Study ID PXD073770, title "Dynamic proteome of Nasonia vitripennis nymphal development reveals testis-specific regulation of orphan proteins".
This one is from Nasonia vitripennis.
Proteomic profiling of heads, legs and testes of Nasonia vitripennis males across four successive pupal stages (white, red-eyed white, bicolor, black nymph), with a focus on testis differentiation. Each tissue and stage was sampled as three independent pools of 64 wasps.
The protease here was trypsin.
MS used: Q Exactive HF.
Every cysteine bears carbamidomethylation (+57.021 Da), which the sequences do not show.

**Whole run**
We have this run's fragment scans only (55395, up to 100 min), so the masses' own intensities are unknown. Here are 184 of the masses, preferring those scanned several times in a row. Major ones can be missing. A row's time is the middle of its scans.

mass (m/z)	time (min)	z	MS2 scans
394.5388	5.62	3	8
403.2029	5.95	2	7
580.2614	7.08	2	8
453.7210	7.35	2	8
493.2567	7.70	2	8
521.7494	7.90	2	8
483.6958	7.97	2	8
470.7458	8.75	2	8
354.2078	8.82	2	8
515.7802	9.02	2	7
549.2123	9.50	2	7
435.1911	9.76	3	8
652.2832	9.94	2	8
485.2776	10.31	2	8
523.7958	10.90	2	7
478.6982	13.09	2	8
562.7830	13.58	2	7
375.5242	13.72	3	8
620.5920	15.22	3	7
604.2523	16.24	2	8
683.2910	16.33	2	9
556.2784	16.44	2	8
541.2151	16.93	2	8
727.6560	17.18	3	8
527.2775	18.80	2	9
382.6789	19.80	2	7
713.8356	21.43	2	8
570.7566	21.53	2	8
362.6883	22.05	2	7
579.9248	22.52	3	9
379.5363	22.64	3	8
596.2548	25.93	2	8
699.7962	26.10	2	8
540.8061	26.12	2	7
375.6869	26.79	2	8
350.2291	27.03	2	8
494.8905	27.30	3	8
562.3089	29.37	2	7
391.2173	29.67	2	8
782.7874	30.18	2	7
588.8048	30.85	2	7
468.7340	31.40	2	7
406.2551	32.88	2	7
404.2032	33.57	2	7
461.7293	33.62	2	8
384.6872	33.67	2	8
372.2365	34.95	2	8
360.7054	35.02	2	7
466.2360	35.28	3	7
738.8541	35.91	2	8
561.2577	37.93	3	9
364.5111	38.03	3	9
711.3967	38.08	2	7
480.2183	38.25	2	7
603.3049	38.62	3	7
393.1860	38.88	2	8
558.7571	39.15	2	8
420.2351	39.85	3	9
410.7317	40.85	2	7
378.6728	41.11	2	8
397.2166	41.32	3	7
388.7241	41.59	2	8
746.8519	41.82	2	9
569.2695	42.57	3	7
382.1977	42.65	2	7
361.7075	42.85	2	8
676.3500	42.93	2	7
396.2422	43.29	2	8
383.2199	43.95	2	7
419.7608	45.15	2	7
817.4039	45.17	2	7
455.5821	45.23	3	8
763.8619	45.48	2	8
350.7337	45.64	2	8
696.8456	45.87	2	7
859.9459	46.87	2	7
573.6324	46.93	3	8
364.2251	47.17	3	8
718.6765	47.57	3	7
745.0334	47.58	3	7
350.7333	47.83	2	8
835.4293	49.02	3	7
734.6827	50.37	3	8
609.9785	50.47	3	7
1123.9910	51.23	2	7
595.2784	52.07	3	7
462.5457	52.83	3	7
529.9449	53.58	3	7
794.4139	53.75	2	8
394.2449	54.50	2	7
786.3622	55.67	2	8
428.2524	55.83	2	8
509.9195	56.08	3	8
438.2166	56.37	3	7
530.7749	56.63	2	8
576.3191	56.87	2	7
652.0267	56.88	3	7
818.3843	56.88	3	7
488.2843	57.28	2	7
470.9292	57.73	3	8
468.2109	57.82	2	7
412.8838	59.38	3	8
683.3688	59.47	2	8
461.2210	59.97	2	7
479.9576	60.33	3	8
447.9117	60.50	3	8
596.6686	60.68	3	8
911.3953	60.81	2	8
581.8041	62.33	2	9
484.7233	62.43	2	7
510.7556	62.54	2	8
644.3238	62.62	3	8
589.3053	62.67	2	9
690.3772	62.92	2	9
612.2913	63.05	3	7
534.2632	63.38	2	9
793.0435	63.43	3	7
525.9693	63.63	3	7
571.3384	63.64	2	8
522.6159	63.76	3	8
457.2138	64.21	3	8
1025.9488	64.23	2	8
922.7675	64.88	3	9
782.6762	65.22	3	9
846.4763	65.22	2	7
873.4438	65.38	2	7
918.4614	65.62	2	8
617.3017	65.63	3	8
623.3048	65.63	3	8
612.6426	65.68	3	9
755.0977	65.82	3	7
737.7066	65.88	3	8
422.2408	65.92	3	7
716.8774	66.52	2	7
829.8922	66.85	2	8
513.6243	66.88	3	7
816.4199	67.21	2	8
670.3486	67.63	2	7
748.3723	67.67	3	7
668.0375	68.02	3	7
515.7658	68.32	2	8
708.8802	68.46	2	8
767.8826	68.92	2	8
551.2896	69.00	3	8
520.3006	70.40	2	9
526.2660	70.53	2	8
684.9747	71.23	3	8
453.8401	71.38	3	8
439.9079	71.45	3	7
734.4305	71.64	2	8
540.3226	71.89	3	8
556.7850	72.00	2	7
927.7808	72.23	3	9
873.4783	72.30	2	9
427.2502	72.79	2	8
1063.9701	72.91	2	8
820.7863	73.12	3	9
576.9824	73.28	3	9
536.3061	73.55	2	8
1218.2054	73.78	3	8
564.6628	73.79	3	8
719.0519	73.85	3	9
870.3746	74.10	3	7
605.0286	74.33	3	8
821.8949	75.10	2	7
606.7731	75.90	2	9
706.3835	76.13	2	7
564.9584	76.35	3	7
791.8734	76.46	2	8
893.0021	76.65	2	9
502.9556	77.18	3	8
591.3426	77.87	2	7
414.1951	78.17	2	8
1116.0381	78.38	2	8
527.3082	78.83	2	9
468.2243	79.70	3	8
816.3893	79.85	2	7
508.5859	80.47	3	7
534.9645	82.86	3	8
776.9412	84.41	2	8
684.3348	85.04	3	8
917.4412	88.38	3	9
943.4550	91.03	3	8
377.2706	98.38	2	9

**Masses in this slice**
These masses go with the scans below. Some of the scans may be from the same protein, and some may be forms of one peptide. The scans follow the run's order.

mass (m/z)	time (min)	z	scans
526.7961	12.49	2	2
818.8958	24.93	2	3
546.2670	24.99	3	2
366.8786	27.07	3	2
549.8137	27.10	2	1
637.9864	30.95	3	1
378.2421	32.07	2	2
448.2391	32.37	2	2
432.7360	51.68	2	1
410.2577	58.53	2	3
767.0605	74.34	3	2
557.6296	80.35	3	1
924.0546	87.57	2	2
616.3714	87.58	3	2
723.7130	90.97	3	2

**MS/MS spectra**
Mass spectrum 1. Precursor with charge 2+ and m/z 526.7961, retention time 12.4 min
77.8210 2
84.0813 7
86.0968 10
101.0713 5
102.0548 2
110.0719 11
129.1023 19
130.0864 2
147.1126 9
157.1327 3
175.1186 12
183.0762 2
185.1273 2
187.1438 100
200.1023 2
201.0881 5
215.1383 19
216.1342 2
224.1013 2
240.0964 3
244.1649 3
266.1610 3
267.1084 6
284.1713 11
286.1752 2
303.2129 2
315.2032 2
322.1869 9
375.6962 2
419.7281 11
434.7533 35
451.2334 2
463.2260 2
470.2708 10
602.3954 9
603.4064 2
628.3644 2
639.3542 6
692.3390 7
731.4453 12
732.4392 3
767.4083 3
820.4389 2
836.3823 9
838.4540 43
Leading candidate: TIAQQNLHK
Reliability: high
Alternative assignments: n/a
Fragment assignments:
- 147.11: y1
- 284.17: y2
- 639.35: y5
- 767.41: y6
- 838.45: y7
- 419.73: y7^2
- 215.14: b2
- 286.18: b3
- 129.10: y1-18
- 130.09: y1-17
- 266.16: y2-18
- 375.70: y6-17^2
- 187.14: a2
- 157.13: internal IA-28
- 185.13: internal IA
- 200.10: internal AQ
- 84.08: immonium K-17
- 86.10: immonium L/I
- 101.07: immonium Q
- 110.07: immonium H

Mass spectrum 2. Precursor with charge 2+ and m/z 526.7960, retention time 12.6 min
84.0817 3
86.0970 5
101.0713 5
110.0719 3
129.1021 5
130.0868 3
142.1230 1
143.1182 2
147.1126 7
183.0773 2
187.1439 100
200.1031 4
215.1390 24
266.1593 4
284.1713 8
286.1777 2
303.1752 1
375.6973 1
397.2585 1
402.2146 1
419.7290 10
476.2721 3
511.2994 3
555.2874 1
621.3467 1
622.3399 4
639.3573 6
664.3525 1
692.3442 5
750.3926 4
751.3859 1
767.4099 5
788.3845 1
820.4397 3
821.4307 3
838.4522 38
The same precursor as scan 1 and at about the same time. The peaks in common include scan 1's b2, b3, y1, y2, y5, y6, y7 and y7^2.
Leading candidate: TIAQQNLHK
Reliability: high
Alternative assignments: n/a
Fragment assignments:
- 147.11: y1
- 284.17: y2
- 397.26: y3
- 511.30: y4
- 639.36: y5
- 767.41: y6
- 838.45: y7
- 419.73: y7^2
- 476.27: y8^2
- 215.14: b2
- 286.18: b3
- 129.10: y1-18
- 130.09: y1-17
- 266.16: y2-18
- 750.39: y6-17
- 375.70: y6-17^2
- 821.43: y7-17
- 187.14: a2
- 200.10: internal AQ
- 84.08: immonium K-17
- 86.10: immonium L/I
- 101.07: immonium Q
- 110.07: immonium H

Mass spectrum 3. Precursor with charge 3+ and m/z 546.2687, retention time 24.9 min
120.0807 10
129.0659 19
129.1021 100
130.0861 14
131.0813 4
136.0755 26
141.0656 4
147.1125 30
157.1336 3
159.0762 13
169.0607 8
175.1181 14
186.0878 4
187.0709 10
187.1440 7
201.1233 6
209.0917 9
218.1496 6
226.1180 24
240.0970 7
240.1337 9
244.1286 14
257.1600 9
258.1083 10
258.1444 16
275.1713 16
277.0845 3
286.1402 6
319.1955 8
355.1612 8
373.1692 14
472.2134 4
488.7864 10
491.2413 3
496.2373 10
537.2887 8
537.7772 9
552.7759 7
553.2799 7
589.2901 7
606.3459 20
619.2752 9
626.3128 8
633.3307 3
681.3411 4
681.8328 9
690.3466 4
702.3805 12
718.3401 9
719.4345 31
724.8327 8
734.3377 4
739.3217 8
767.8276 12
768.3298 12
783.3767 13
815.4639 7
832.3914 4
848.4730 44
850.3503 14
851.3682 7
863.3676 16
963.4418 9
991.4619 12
Leading candidate: AGEQFIKENETDQK
Reliability: fairly high
Alternative assignments: n/a
Fragment assignments:
- 147.11: y1
- 275.17: y2
- 491.24: y4
- 734.34: y6
- 863.37: y7
- 991.46: y8
- 496.24: y8^2
- 552.78: y9^2
- 626.31: y10^2
- 690.35: y11^2
- 783.38: y13^2
- 129.07: b2
- 258.11: b3
- 129.10: y1-18
- 130.09: y1-17
- 257.16: y2-18
- 258.14: y2-17
- 373.17: y3-17
- 681.34: y11-18^2
- 681.83: y11-17^2
- 240.10: b3-18
- 120.08: immonium F
- 553.28: y9^2 iso1

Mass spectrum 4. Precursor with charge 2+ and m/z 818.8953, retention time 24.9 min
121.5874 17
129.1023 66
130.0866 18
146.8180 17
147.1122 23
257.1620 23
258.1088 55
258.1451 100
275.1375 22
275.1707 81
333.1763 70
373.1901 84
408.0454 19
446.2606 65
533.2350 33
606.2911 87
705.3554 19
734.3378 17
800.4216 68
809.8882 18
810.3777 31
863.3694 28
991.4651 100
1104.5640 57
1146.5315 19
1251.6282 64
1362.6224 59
The same neutral mass as scan 3, in a different charge state and at about the same time. Recurring here: scan 3's b3, y1, y2, y6, y7 and y8.
Leading candidate: AGEQFIKENETDQK
Reliability: high
Alternative assignments: n/a
Fragment assignments:
- 147.11: y1
- 275.17: y2
- 734.34: y6
- 863.37: y7
- 991.47: y8
- 1104.56: y9
- 1251.63: y10
- 258.11: b3
- 533.24: b5
- 1146.53: b10
- 1362.62: b12
- 129.10: y1-18
- 130.09: y1-17
- 257.16: y2-18
- 258.15: y2-17
- 809.89: prec-18^2
- 810.38: prec-17^2

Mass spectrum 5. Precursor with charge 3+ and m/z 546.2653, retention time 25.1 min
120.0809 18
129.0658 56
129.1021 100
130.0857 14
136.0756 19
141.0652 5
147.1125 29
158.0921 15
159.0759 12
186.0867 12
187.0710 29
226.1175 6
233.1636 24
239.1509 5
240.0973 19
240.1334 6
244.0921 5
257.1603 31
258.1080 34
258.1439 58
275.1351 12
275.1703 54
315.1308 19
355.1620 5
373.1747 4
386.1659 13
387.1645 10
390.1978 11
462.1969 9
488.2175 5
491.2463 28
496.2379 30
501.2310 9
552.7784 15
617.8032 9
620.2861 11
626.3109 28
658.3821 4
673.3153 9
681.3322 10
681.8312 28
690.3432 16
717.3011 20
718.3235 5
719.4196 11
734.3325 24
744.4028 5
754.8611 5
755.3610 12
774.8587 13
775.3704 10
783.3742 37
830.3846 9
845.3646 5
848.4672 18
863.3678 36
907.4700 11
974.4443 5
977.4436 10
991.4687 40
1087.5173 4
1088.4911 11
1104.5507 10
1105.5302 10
The same neutral mass as scan 4, in a different charge state and at about the same time. The peaks in common include scan 4's b3, y1, y2, y6, y7, y8 and y9.
Leading candidate: AGEQFIKENETDQK
Reliability: high
Alternative assignments: n/a
Fragment assignments:
- 147.11: y1
- 275.17: y2
- 390.20: y3
- 491.25: y4
- 620.29: y5
- 734.33: y6
- 863.37: y7
- 991.47: y8
- 496.24: y8^2
- 1104.55: y9
- 552.78: y9^2
- 626.31: y10^2
- 690.34: y11^2
- 754.86: y12^2
- 783.37: y13^2
- 129.07: b2
- 258.11: b3
- 386.17: b4
- 129.10: y1-18
- 130.09: y1-17
- 257.16: y2-18
- 258.14: y2-17
- 373.17: y3-17
- 717.30: y6-17
- 845.36: y7-18
- 974.44: y8-17
- 1087.52: y9-17
- 617.80: y10-17^2
- 681.33: y11-18^2
- 681.83: y11-17^2
- 774.86: y13-17^2
- 240.10: b3-18
- 159.08: internal GE-28
- 187.07: internal GE
- 244.09: internal EN
- 315.13: internal GEQ
- 462.20: internal GEQF
- 501.23: internal KENE
- 120.08: immonium F

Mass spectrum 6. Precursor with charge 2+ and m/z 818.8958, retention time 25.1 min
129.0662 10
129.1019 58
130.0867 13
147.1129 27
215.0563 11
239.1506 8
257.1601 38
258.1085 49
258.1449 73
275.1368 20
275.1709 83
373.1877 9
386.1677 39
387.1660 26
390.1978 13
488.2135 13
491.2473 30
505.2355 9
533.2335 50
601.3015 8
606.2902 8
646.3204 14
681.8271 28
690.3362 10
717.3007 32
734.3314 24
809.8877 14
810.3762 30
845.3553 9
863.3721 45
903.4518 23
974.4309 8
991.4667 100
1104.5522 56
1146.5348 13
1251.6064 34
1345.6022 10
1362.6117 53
Same precursor as scan 4 and at about the same time. Shared peaks include that scan's b12, y1, y2, y6, y7, y8, y9 and y10.
Leading candidate: AGEQFIKENETDQK
Reliability: high
Alternative assignments: n/a
Fragment assignments:
- 147.11: y1
- 275.17: y2
- 390.20: y3
- 491.25: y4
- 734.33: y6
- 863.37: y7
- 991.47: y8
- 1104.55: y9
- 1251.61: y10
- 690.34: y11^2
- 129.07: b2
- 258.11: b3
- 386.17: b4
- 533.23: b5
- 646.32: b6
- 903.45: b8
- 1146.53: b10
- 1362.61: b12
- 129.10: y1-18
- 130.09: y1-17
- 257.16: y2-18
- 258.14: y2-17
- 717.30: y6-17
- 845.36: y7-18
- 974.43: y8-17
- 681.83: y11-17^2
- 1345.60: b12-17
- 809.89: prec-18^2
- 810.38: prec-17^2

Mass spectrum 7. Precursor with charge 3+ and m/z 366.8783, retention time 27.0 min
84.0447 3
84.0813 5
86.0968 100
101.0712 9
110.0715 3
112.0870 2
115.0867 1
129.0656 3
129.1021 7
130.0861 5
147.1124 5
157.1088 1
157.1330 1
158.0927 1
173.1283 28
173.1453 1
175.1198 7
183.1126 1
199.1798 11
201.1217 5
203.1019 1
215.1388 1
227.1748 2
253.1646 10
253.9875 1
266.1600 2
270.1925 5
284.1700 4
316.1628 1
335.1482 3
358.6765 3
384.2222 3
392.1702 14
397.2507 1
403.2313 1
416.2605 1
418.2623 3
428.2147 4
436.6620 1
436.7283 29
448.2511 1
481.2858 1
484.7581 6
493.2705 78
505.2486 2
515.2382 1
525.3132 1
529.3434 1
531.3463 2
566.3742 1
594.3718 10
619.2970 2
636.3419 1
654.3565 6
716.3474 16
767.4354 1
Leading candidate: IIRPNLGCR
Reliability: high
Alternative assignments: n/a
Fragment assignments:
- 175.12: y1
- 335.15: y2
- 392.17: y3
- 505.25: y4
- 619.30: y5
- 716.35: y6
- 358.68: y6^2
- 436.73: y7^2
- 493.27: y8^2
- 227.17: b2
- 594.37: b5
- 157.11: y1-18
- 158.09: y1-17
- 428.21: y7-17^2
- 484.76: y8-17^2
- 199.18: a2
- 566.37: a5
- 270.19: internal IR
- 481.29: internal IRPN
- 86.10: immonium L/I
- 112.09: immonium R-17

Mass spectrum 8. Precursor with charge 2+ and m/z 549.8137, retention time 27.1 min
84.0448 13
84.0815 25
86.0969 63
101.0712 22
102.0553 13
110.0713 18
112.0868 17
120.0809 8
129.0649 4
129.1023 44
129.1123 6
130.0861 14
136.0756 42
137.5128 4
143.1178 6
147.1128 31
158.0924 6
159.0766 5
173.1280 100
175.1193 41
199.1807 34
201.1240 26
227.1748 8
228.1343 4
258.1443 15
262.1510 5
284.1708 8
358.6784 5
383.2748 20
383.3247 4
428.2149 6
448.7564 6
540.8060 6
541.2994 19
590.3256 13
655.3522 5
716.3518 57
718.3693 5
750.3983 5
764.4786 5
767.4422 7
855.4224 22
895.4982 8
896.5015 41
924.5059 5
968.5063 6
Same neutral mass as scan 7, in a different charge state and at about the same time. Shared peaks include that scan's b2, y1, y6 and y6^2.
Leading candidate: IIRPNLGCR
Reliability: fairly high
Alternative assignments: n/a
Fragment assignments:
- 175.12: y1
- 716.35: y6
- 358.68: y6^2
- 227.17: b2
- 383.27: b3
- 764.48: b7
- 924.51: b8
- 158.09: y1-17
- 855.42: y7-17
- 428.21: y7-17^2
- 968.51: y8-17
- 199.18: a2
- 540.81: prec-18^2
- 541.30: prec-17^2
- 86.10: immonium L/I
- 112.09: immonium R-17
- 129.11: immonium R

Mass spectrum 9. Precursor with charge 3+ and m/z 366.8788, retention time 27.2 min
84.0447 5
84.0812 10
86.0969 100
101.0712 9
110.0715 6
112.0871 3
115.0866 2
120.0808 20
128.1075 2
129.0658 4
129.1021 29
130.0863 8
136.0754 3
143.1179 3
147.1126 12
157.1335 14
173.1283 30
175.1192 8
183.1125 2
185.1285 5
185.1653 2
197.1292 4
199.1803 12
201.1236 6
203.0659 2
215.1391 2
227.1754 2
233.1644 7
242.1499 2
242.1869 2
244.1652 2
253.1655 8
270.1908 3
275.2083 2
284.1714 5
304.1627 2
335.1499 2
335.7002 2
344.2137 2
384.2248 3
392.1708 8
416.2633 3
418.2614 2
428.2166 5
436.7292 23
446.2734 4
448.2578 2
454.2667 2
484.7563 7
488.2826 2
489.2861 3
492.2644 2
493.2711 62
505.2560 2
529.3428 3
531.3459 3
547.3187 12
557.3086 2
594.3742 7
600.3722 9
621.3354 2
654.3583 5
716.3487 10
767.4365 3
Same precursor as scan 7 and at about the same time. Recurring here: scan 7's b5, y1, y2, y3, y4, y6, y7^2 and y8^2.
Leading candidate: IIRPNLGCR
Reliability: high
Alternative assignments: n/a
Fragment assignments:
- 175.12: y1
- 335.15: y2
- 392.17: y3
- 505.26: y4
- 716.35: y6
- 436.73: y7^2
- 493.27: y8^2
- 227.18: b2
- 594.37: b5
- 428.22: y7-17^2
- 484.76: y8-17^2
- 199.18: a2
- 270.19: internal IR
- 86.10: immonium L/I
- 112.09: immonium R-17

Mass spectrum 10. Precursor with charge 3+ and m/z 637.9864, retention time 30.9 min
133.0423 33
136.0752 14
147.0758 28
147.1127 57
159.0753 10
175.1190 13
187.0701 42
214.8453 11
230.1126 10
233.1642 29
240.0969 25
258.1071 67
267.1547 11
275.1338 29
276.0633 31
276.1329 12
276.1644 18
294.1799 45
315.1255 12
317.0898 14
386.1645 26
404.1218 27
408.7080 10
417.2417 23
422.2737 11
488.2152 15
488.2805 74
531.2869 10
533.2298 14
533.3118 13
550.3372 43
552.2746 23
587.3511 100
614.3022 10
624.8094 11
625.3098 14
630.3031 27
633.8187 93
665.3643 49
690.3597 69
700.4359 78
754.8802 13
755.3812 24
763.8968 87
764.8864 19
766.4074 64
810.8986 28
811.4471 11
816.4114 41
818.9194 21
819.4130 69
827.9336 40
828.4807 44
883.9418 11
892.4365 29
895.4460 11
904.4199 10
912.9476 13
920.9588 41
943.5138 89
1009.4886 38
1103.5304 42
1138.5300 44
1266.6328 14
Compared with scan 3, this peptide measures about 275.15 Da heavier. Recurring here: that scan's b3 and y1. Shifted by that mass: scan 3's y2 to 550.34 (y4 here), y4 to 766.41 (y6 here), y6 to 1009.49 (y8 here), y7 to 1138.53 (y9 here), y8 to 1266.63 (y10 here).
Leading candidate: AGEQFIKENETDQKFK
Reliability: high
Alternative assignments: n/a
Fragment assignments:
- 147.11: y1
- 294.18: y2
- 422.27: y3
- 550.34: y4
- 665.36: y5
- 766.41: y6
- 895.45: y7
- 1009.49: y8
- 1138.53: y9
- 1266.63: y10
- 633.82: y10^2
- 690.36: y11^2
- 763.90: y12^2
- 827.93: y13^2
- 892.44: y14^2
- 920.96: y15^2
- 614.30: y15^3
- 258.11: b3
- 386.16: b4
- 533.23: b5
- 533.31: y4-17
- 267.15: y4-17^2
- 624.81: y10-18^2
- 625.31: y10-17^2
- 754.88: y12-18^2
- 755.38: y12-17^2
- 818.92: y13-18^2
- 819.41: y13-17^2
- 883.94: y14-17^2
- 240.10: b3-18
- 230.11: a3
- 159.08: internal GE-28
- 187.07: internal GE
- 276.13: internal QF

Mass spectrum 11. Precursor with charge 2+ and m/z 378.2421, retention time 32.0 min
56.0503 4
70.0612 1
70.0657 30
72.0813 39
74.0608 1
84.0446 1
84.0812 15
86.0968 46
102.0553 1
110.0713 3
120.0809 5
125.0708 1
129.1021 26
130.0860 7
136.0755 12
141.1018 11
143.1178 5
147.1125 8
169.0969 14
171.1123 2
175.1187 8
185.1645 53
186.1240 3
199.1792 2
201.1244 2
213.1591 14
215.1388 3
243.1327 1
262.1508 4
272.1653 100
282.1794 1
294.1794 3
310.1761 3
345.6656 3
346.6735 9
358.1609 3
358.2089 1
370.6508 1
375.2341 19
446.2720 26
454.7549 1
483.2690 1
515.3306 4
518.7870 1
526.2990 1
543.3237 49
Leading candidate: LVPAISR
Reliability: fairly high
Alternative assignments: n/a
Fragment assignments:
- 175.12: y1
- 262.15: y2
- 375.23: y3
- 446.27: y4
- 543.32: y5
- 272.17: y5^2
- 213.16: b2
- 358.21: y3-17
- 526.30: y5-17
- 185.16: a2
- 141.10: internal PA-28
- 169.10: internal PA
- 201.12: internal IS
- 282.18: internal PAI
- 70.07: immonium P
- 72.08: immonium V
- 86.10: immonium L/I

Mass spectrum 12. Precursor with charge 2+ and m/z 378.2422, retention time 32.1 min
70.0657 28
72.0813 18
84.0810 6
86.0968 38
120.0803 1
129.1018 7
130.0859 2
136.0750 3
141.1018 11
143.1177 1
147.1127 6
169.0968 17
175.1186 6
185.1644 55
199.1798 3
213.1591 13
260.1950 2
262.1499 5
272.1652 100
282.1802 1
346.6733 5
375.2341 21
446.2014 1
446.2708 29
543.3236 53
Same precursor as scan 11 and at about the same time. Recurring here: scan 11's b2, y1, y2, y3, y4, y5 and y5^2.
Leading candidate: LVPAISR
Reliability: fairly high
Alternative assignments: n/a
Fragment assignments:
- 175.12: y1
- 262.15: y2
- 375.23: y3
- 446.27: y4
- 543.32: y5
- 272.17: y5^2
- 213.16: b2
- 185.16: a2
- 141.10: internal PA-28
- 169.10: internal PA
- 282.18: internal PAI
- 70.07: immonium P
- 72.08: immonium V
- 86.10: immonium L/I

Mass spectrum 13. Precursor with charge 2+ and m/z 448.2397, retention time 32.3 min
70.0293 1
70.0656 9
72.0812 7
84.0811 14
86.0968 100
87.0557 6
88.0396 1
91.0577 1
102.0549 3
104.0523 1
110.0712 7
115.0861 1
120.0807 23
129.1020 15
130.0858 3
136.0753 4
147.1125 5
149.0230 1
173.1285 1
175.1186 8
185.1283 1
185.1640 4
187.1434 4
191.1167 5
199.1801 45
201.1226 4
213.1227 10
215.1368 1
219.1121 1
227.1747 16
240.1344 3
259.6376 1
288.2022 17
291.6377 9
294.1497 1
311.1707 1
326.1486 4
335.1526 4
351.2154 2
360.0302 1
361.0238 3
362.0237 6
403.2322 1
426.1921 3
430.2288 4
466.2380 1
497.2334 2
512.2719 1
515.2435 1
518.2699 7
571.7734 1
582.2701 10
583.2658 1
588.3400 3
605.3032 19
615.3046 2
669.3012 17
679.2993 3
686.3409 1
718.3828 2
Leading candidate: LLSPM(+15.99)YR
Reliability: medium
Alternative assignments: n/a
Fragment assignments:
- 175.12: y1
- 582.27: y4
- 291.64: y4^2
- 669.30: y5
- 335.15: y5^2
- 227.17: b2
- 518.27: y4-64
- 259.64: y4-64^2
- 605.30: y5-64
- 326.15: y5-18^2
- 718.38: y6-64
- 199.18: a2
- 173.13: internal LS-28
- 201.12: internal LS
- 70.07: immonium P
- 86.10: immonium L/I
- 104.05: immonium M
- 136.08: immonium Y

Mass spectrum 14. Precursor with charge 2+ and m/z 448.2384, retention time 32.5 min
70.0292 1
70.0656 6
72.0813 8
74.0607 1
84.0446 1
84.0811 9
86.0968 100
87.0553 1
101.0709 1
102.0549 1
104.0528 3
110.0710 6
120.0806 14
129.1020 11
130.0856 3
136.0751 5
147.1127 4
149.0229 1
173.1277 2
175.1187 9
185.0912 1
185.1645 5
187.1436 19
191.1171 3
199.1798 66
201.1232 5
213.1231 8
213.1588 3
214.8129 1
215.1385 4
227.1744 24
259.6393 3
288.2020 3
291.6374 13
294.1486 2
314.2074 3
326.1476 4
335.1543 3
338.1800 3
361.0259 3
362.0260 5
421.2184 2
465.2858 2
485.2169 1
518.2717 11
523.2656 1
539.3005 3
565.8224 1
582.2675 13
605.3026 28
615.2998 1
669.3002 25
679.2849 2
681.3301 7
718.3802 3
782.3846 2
Leading candidate: LLSPM(+15.99)YR
Reliability: high
Alternative assignments: n/a
Fragment assignments:
- 175.12: y1
- 338.18: y2
- 485.22: y3
- 582.27: y4
- 291.64: y4^2
- 669.30: y5
- 335.15: y5^2
- 782.38: y6
- 227.17: b2
- 314.21: b3
- 421.22: y3-64
- 518.27: y4-64
- 259.64: y4-64^2
- 605.30: y5-64
- 326.15: y5-18^2
- 199.18: a2
- 173.13: internal LS-28
- 185.09: internal SP
- 201.12: internal LS
- 70.07: immonium P
- 86.10: immonium L/I
- 104.05: immonium M
- 136.08: immonium Y

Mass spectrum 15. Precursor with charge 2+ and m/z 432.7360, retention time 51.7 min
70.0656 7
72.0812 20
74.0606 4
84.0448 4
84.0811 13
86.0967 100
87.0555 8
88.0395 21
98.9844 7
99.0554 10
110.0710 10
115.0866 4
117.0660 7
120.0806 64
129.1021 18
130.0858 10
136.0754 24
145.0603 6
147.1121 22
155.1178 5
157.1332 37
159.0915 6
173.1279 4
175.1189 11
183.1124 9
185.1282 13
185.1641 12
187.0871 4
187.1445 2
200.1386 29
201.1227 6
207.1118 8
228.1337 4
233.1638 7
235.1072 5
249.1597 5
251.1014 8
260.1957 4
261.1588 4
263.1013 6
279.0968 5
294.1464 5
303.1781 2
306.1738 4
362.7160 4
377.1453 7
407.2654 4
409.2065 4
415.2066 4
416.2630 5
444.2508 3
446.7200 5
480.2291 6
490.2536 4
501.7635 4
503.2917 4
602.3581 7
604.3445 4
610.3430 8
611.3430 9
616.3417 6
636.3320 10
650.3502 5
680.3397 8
Leading candidate: ALSLWM(+15.99)K
Reliability: high
Alternative assignments: n/a
Fragment assignments:
- 147.11: y1
- 294.15: y2
- 480.23: y3
- 680.34: y5
- 185.13: b2
- 129.10: y1-18
- 130.09: y1-17
- 616.34: y5-64
- 157.13: a2
- 84.08: immonium K-17
- 86.10: immonium L/I
- 159.09: immonium W

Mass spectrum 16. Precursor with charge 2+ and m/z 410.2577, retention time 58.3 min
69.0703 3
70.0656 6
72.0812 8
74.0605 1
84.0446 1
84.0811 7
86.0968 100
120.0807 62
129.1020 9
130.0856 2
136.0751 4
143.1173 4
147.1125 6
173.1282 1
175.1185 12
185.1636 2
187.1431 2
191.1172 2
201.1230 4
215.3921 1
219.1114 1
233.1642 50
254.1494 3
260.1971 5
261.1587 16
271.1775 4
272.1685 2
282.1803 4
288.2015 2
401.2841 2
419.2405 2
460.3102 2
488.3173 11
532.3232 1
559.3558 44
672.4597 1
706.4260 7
Leading candidate: IFASILR
Reliability: high
Alternative assignments: n/a
Fragment assignments:
- 175.12: y1
- 288.20: y2
- 401.28: y3
- 488.32: y4
- 559.36: y5
- 706.43: y6
- 261.16: b2
- 271.18: y2-17
- 233.16: a2
- 173.13: internal SI-28
- 191.12: internal FA-28
- 201.12: internal SI
- 219.11: internal FA
- 86.10: immonium L/I
- 120.08: immonium F

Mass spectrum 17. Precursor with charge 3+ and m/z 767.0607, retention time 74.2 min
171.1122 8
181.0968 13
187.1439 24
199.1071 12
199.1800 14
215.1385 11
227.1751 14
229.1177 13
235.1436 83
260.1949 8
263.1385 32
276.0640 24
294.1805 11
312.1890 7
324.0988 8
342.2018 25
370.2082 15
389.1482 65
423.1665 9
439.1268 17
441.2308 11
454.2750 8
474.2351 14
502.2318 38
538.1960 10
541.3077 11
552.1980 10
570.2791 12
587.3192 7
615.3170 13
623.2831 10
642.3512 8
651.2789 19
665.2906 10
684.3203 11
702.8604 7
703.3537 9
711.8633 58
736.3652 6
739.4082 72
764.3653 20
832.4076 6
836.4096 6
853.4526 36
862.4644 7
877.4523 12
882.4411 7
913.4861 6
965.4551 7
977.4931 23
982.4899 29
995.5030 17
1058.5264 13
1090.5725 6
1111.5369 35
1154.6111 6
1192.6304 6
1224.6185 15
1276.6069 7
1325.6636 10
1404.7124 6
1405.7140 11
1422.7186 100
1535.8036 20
Leading candidate: VYCDLILPTLEENPTSGHLK
Reliability: high
Alternative assignments: n/a
Fragment assignments:
- 260.19: y2
- 454.28: y4
- 541.31: y5
- 642.35: y6
- 739.41: y7
- 370.21: y7^2
- 853.45: y8
- 982.49: y9
- 1111.54: y10
- 1224.62: y11
- 1325.66: y12
- 1422.72: y13
- 711.86: y13^2
- 1535.80: y14
- 263.14: b2
- 423.17: b3
- 538.20: b4
- 651.28: b5
- 764.37: b6
- 877.45: b7
- 1404.71: y13-18
- 702.86: y13-18^2
- 703.35: y13-17^2
- 235.14: a2
- 623.28: a5
- 736.37: a6
- 171.11: internal PT-28
- 181.10: internal PT-18
- 187.14: internal TL-28
- 199.11: internal PT
- 199.18: internal LI-28
- 215.14: internal TL
- 227.18: internal LI
- 229.12: internal DL
- 276.06: internal CD
- 294.18: internal LPT-18
- 312.19: internal LPT
- 324.10: internal YC
- 342.20: internal DLI
- 389.15: internal CDL
- 439.13: internal YCD
- 441.23: internal PTLE
- 502.23: internal CDLI
- 570.28: internal PTLEE
- 684.32: internal PTLEEN
- 1405.71: y13-18 iso1

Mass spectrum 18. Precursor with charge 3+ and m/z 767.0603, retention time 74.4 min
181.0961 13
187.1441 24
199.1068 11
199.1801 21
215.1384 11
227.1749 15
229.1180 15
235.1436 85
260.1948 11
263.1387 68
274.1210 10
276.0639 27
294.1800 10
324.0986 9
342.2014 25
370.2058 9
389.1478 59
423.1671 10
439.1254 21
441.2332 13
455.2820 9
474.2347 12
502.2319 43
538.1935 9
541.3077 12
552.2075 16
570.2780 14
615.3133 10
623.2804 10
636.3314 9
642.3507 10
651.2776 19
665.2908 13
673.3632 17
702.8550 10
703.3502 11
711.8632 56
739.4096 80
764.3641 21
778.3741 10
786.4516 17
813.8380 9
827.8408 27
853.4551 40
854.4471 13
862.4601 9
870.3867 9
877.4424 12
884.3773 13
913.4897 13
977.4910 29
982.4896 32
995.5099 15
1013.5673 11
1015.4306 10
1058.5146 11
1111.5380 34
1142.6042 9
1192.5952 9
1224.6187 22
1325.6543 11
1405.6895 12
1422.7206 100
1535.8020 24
The same precursor as scan 17 and at about the same time. Recurring here: scan 17's y8, y9, y10, y11, y12, y13, y13^2 and y14.
Leading candidate: VYCDLILPTLEENPTSGHLK
Reliability: high
Alternative assignments: n/a
Fragment assignments:
- 260.19: y2
- 541.31: y5
- 642.35: y6
- 739.41: y7
- 370.21: y7^2
- 853.46: y8
- 982.49: y9
- 1111.54: y10
- 1224.62: y11
- 1325.65: y12
- 1422.72: y13
- 711.86: y13^2
- 1535.80: y14
- 263.14: b2
- 423.17: b3
- 538.19: b4
- 651.28: b5
- 764.36: b6
- 877.44: b7
- 1405.69: y13-17
- 702.86: y13-18^2
- 703.35: y13-17^2
- 235.14: a2
- 623.28: a5
- 181.10: internal PT-18
- 187.14: internal TL-28
- 199.11: internal PT
- 199.18: internal LI-28
- 215.14: internal TL
- 227.17: internal LI
- 229.12: internal DL
- 276.06: internal CD
- 324.10: internal YC
- 342.20: internal DLI
- 389.15: internal CDL
- 439.13: internal YCD
- 441.23: internal PTLE
- 455.28: internal DLIL
- 502.23: internal CDLI
- 552.21: internal YCDL
- 570.28: internal PTLEE

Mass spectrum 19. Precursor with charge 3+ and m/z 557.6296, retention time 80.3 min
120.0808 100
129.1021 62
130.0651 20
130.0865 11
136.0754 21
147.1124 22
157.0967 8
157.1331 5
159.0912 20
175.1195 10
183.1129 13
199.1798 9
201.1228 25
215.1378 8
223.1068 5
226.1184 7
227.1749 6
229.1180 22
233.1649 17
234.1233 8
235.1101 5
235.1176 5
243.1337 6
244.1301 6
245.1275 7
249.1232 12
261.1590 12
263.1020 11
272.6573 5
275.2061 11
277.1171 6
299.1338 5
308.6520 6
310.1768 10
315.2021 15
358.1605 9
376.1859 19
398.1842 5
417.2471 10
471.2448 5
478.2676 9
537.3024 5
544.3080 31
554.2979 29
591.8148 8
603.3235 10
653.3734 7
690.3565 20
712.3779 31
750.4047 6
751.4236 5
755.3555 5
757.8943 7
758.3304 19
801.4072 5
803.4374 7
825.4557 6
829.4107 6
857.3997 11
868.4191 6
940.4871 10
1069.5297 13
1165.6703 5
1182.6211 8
Leading candidate: LDFLLEDLPHYPAK
Reliability: high
Alternative assignments: n/a
Fragment assignments:
- 147.11: y1
- 315.20: y3
- 478.27: y4
- 712.38: y6
- 825.46: y7
- 940.49: y8
- 1069.53: y9
- 1182.62: y10
- 591.81: y10^2
- 229.12: b2
- 376.19: b3
- 129.10: y1-18
- 130.09: y1-17
- 201.12: a2
- 358.16: internal LED
- 398.18: internal PHY
- 471.24: internal LLED
- 120.08: immonium F
- 136.08: immonium Y

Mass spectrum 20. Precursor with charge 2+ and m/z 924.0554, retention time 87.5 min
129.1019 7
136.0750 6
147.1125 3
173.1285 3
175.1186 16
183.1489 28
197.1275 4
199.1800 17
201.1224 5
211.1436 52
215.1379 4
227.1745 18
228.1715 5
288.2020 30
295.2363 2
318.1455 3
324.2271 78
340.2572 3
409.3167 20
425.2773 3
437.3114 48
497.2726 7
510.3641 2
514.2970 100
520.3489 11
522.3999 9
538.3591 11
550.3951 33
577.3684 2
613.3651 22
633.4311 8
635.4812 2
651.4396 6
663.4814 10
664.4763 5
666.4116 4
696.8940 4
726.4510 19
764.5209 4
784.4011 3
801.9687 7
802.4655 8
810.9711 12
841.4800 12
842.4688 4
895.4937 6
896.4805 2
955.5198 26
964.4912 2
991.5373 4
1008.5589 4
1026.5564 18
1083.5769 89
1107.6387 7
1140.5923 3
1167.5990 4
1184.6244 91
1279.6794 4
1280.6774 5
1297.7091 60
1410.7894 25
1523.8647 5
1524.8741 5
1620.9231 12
Leading candidate: LLPLLLTGANDIVPEIR
Reliability: high
Alternative assignments: n/a
Fragment assignments:
- 175.12: y1
- 288.20: y2
- 514.30: y4
- 613.37: y5
- 726.45: y6
- 841.48: y7
- 955.52: y8
- 1026.56: y9
- 1083.58: y10
- 1184.62: y11
- 1297.71: y12
- 1410.79: y13
- 1523.86: y14
- 1620.92: y15
- 810.97: y15^2
- 227.17: b2
- 324.23: b3
- 437.31: b4
- 550.40: b5
- 663.48: b6
- 764.52: b7
- 497.27: y4-17
- 1167.60: y11-17
- 1280.68: y12-17
- 696.89: y13-18^2
- 801.97: y15-18^2
- 199.18: a2
- 409.32: a4
- 522.40: a5
- 635.48: a6
- 183.15: internal LP-28
- 197.13: internal VP
- 211.14: internal LP
- 215.14: internal LT
- 340.26: internal LLL
- 538.36: internal PLLLT
- 802.47: y15-18^2 iso1
- 1524.87: y14 iso1

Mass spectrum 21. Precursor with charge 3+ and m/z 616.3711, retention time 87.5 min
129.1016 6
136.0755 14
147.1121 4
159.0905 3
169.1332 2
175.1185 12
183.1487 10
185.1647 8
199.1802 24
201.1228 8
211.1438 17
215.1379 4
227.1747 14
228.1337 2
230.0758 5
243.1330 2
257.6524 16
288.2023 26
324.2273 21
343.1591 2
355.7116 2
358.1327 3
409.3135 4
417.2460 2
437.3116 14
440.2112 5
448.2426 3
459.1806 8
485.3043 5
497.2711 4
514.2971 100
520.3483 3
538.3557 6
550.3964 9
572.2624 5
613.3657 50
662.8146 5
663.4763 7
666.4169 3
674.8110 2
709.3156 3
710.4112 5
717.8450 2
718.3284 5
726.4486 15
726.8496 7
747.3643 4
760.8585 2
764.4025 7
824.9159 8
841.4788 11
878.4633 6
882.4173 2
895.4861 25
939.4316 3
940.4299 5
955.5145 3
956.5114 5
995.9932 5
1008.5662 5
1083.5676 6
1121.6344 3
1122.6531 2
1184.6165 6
Same neutral mass as scan 20, at another charge and at about the same time. Recurring here: scan 20's y2, y4, y5, y6, y7, y8, y10 and y11.
Leading candidate: LLPLLLTGANDIVPEIR
Reliability: high
Alternative assignments: n/a
Fragment assignments:
- 175.12: y1
- 288.20: y2
- 417.25: y3
- 514.30: y4
- 257.65: y4^2
- 613.37: y5
- 726.45: y6
- 841.48: y7
- 955.51: y8
- 1083.57: y10
- 1184.62: y11
- 227.17: b2
- 324.23: b3
- 437.31: b4
- 550.40: b5
- 663.48: b6
- 497.27: y4-17
- 199.18: a2
- 409.31: a4
- 183.15: internal LP-28
- 211.14: internal LP
- 215.14: internal LT
- 230.08: internal ND
- 243.13: internal EI
- 343.16: internal NDI
- 358.13: internal GAND
- 538.36: internal PLLLT

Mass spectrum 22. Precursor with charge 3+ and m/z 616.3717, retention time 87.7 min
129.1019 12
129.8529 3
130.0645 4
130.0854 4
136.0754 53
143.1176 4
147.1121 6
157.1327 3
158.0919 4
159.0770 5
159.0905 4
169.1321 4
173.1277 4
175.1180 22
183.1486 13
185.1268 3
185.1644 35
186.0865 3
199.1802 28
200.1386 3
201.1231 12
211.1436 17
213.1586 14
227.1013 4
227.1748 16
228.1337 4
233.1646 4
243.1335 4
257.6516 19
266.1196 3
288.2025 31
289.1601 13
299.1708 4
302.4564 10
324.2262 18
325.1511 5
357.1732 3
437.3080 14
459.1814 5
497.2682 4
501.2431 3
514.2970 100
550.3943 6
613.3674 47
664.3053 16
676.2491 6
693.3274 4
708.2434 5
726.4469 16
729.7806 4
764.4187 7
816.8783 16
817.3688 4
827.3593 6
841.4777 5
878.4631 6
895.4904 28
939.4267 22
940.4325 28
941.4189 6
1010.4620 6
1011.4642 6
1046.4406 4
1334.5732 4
The same precursor as scan 21 and at about the same time. The peaks in common include scan 21's b5, y1, y2, y4, y4^2, y5, y6 and y7.
Leading candidate: LLPLLLTGANDIVPEIR
Reliability: high
Alternative assignments: n/a
Fragment assignments:
- 175.12: y1
- 288.20: y2
- 514.30: y4
- 257.65: y4^2
- 613.37: y5
- 726.45: y6
- 841.48: y7
- 227.17: b2
- 324.23: b3
- 437.31: b4
- 550.39: b5
- 158.09: y1-17
- 497.27: y4-17
- 199.18: a2
- 159.08: internal TG
- 183.15: internal LP-28
- 185.16: internal IV-28
- 186.09: internal AN
- 211.14: internal LP
- 213.16: internal IV
- 227.10: internal PE
- 243.13: internal EI

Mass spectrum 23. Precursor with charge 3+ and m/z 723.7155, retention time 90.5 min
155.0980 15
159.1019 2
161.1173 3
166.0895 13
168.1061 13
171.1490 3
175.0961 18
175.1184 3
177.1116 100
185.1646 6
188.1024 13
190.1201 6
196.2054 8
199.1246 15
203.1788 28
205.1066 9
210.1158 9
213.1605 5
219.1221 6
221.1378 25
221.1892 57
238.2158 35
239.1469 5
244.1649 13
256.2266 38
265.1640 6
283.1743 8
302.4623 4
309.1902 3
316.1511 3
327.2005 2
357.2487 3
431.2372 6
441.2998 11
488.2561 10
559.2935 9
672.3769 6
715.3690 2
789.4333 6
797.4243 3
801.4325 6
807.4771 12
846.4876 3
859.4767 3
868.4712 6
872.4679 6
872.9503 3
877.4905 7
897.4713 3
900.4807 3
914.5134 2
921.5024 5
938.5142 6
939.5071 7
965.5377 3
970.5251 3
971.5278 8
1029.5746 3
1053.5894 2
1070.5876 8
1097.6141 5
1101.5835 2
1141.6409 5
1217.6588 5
Leading candidate: VVENIELAAEYMGFFVLPK
Reliability: fairly high
Alternative assignments: n/a
Fragment assignments:
- 244.16: y2
- 357.25: y3
- 807.48: y7
- 938.51: y8
- 1101.58: y9
- 868.47: b8
- 939.51: b9
- 921.50: b9-18
- 171.15: a2

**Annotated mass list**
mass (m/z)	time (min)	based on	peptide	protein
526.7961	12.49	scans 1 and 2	TIAQQNLHK	HEAT repeat-containing protein 2 (A0A7M7LV92)
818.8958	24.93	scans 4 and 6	AGEQFIKENETDQK	HEAT repeat-containing protein 2 (A0A7M7LV92)
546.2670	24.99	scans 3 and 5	AGEQFIKENETDQK	HEAT repeat-containing protein 2 (A0A7M7LV92)
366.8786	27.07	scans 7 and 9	IIRPNLGCR	HEAT repeat-containing protein 2 (A0A7M7LV92)
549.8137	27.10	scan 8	IIRPNLGCR	HEAT repeat-containing protein 2 (A0A7M7LV92)
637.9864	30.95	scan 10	AGEQFIKENETDQKFK	HEAT repeat-containing protein 2 (A0A7M7LV92)
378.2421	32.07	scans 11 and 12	LVPAISR	HEAT repeat-containing protein 2 (A0A7M7LV92)
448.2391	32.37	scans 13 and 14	LLSPM(+15.99)YR	HEAT repeat-containing protein 2 (A0A7M7LV92)
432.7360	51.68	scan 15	ALSLWM(+15.99)K	HEAT repeat-containing protein 2 (A0A7M7LV92)
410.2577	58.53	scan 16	IFASILR	HEAT repeat-containing protein 2 (A0A7M7LV92)
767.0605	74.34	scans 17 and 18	VYCDLILPTLEENPTSGHLK	HEAT repeat-containing protein 2 (A0A7M7LV92)
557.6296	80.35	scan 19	LDFLLEDLPHYPAK	HEAT repeat-containing protein 2 (A0A7M7LV92)
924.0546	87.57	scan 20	LLPLLLTGANDIVPEIR	HEAT repeat-containing protein 2 (A0A7M7LV92)
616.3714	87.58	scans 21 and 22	LLPLLLTGANDIVPEIR	HEAT repeat-containing protein 2 (A0A7M7LV92)
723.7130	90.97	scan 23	VVENIELAAEYMGFFVLPK	HEAT repeat-containing protein 2 (A0A7M7LV92)

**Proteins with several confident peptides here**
- Scans 1, 2, 3, 4, 5, 6, 7, 8, 9, 10, 11, 12, 14, 15, 16, 17, 18, 19, 20, 21, 22 and 23: 12 peptides of HEAT repeat-containing protein 2 (100124160, A0A7M7LV92). These scans cover residues 259-275, 278-300, 303-341, 376-382 and 391-436 of its 854 residues. Scan 13 may belong here too.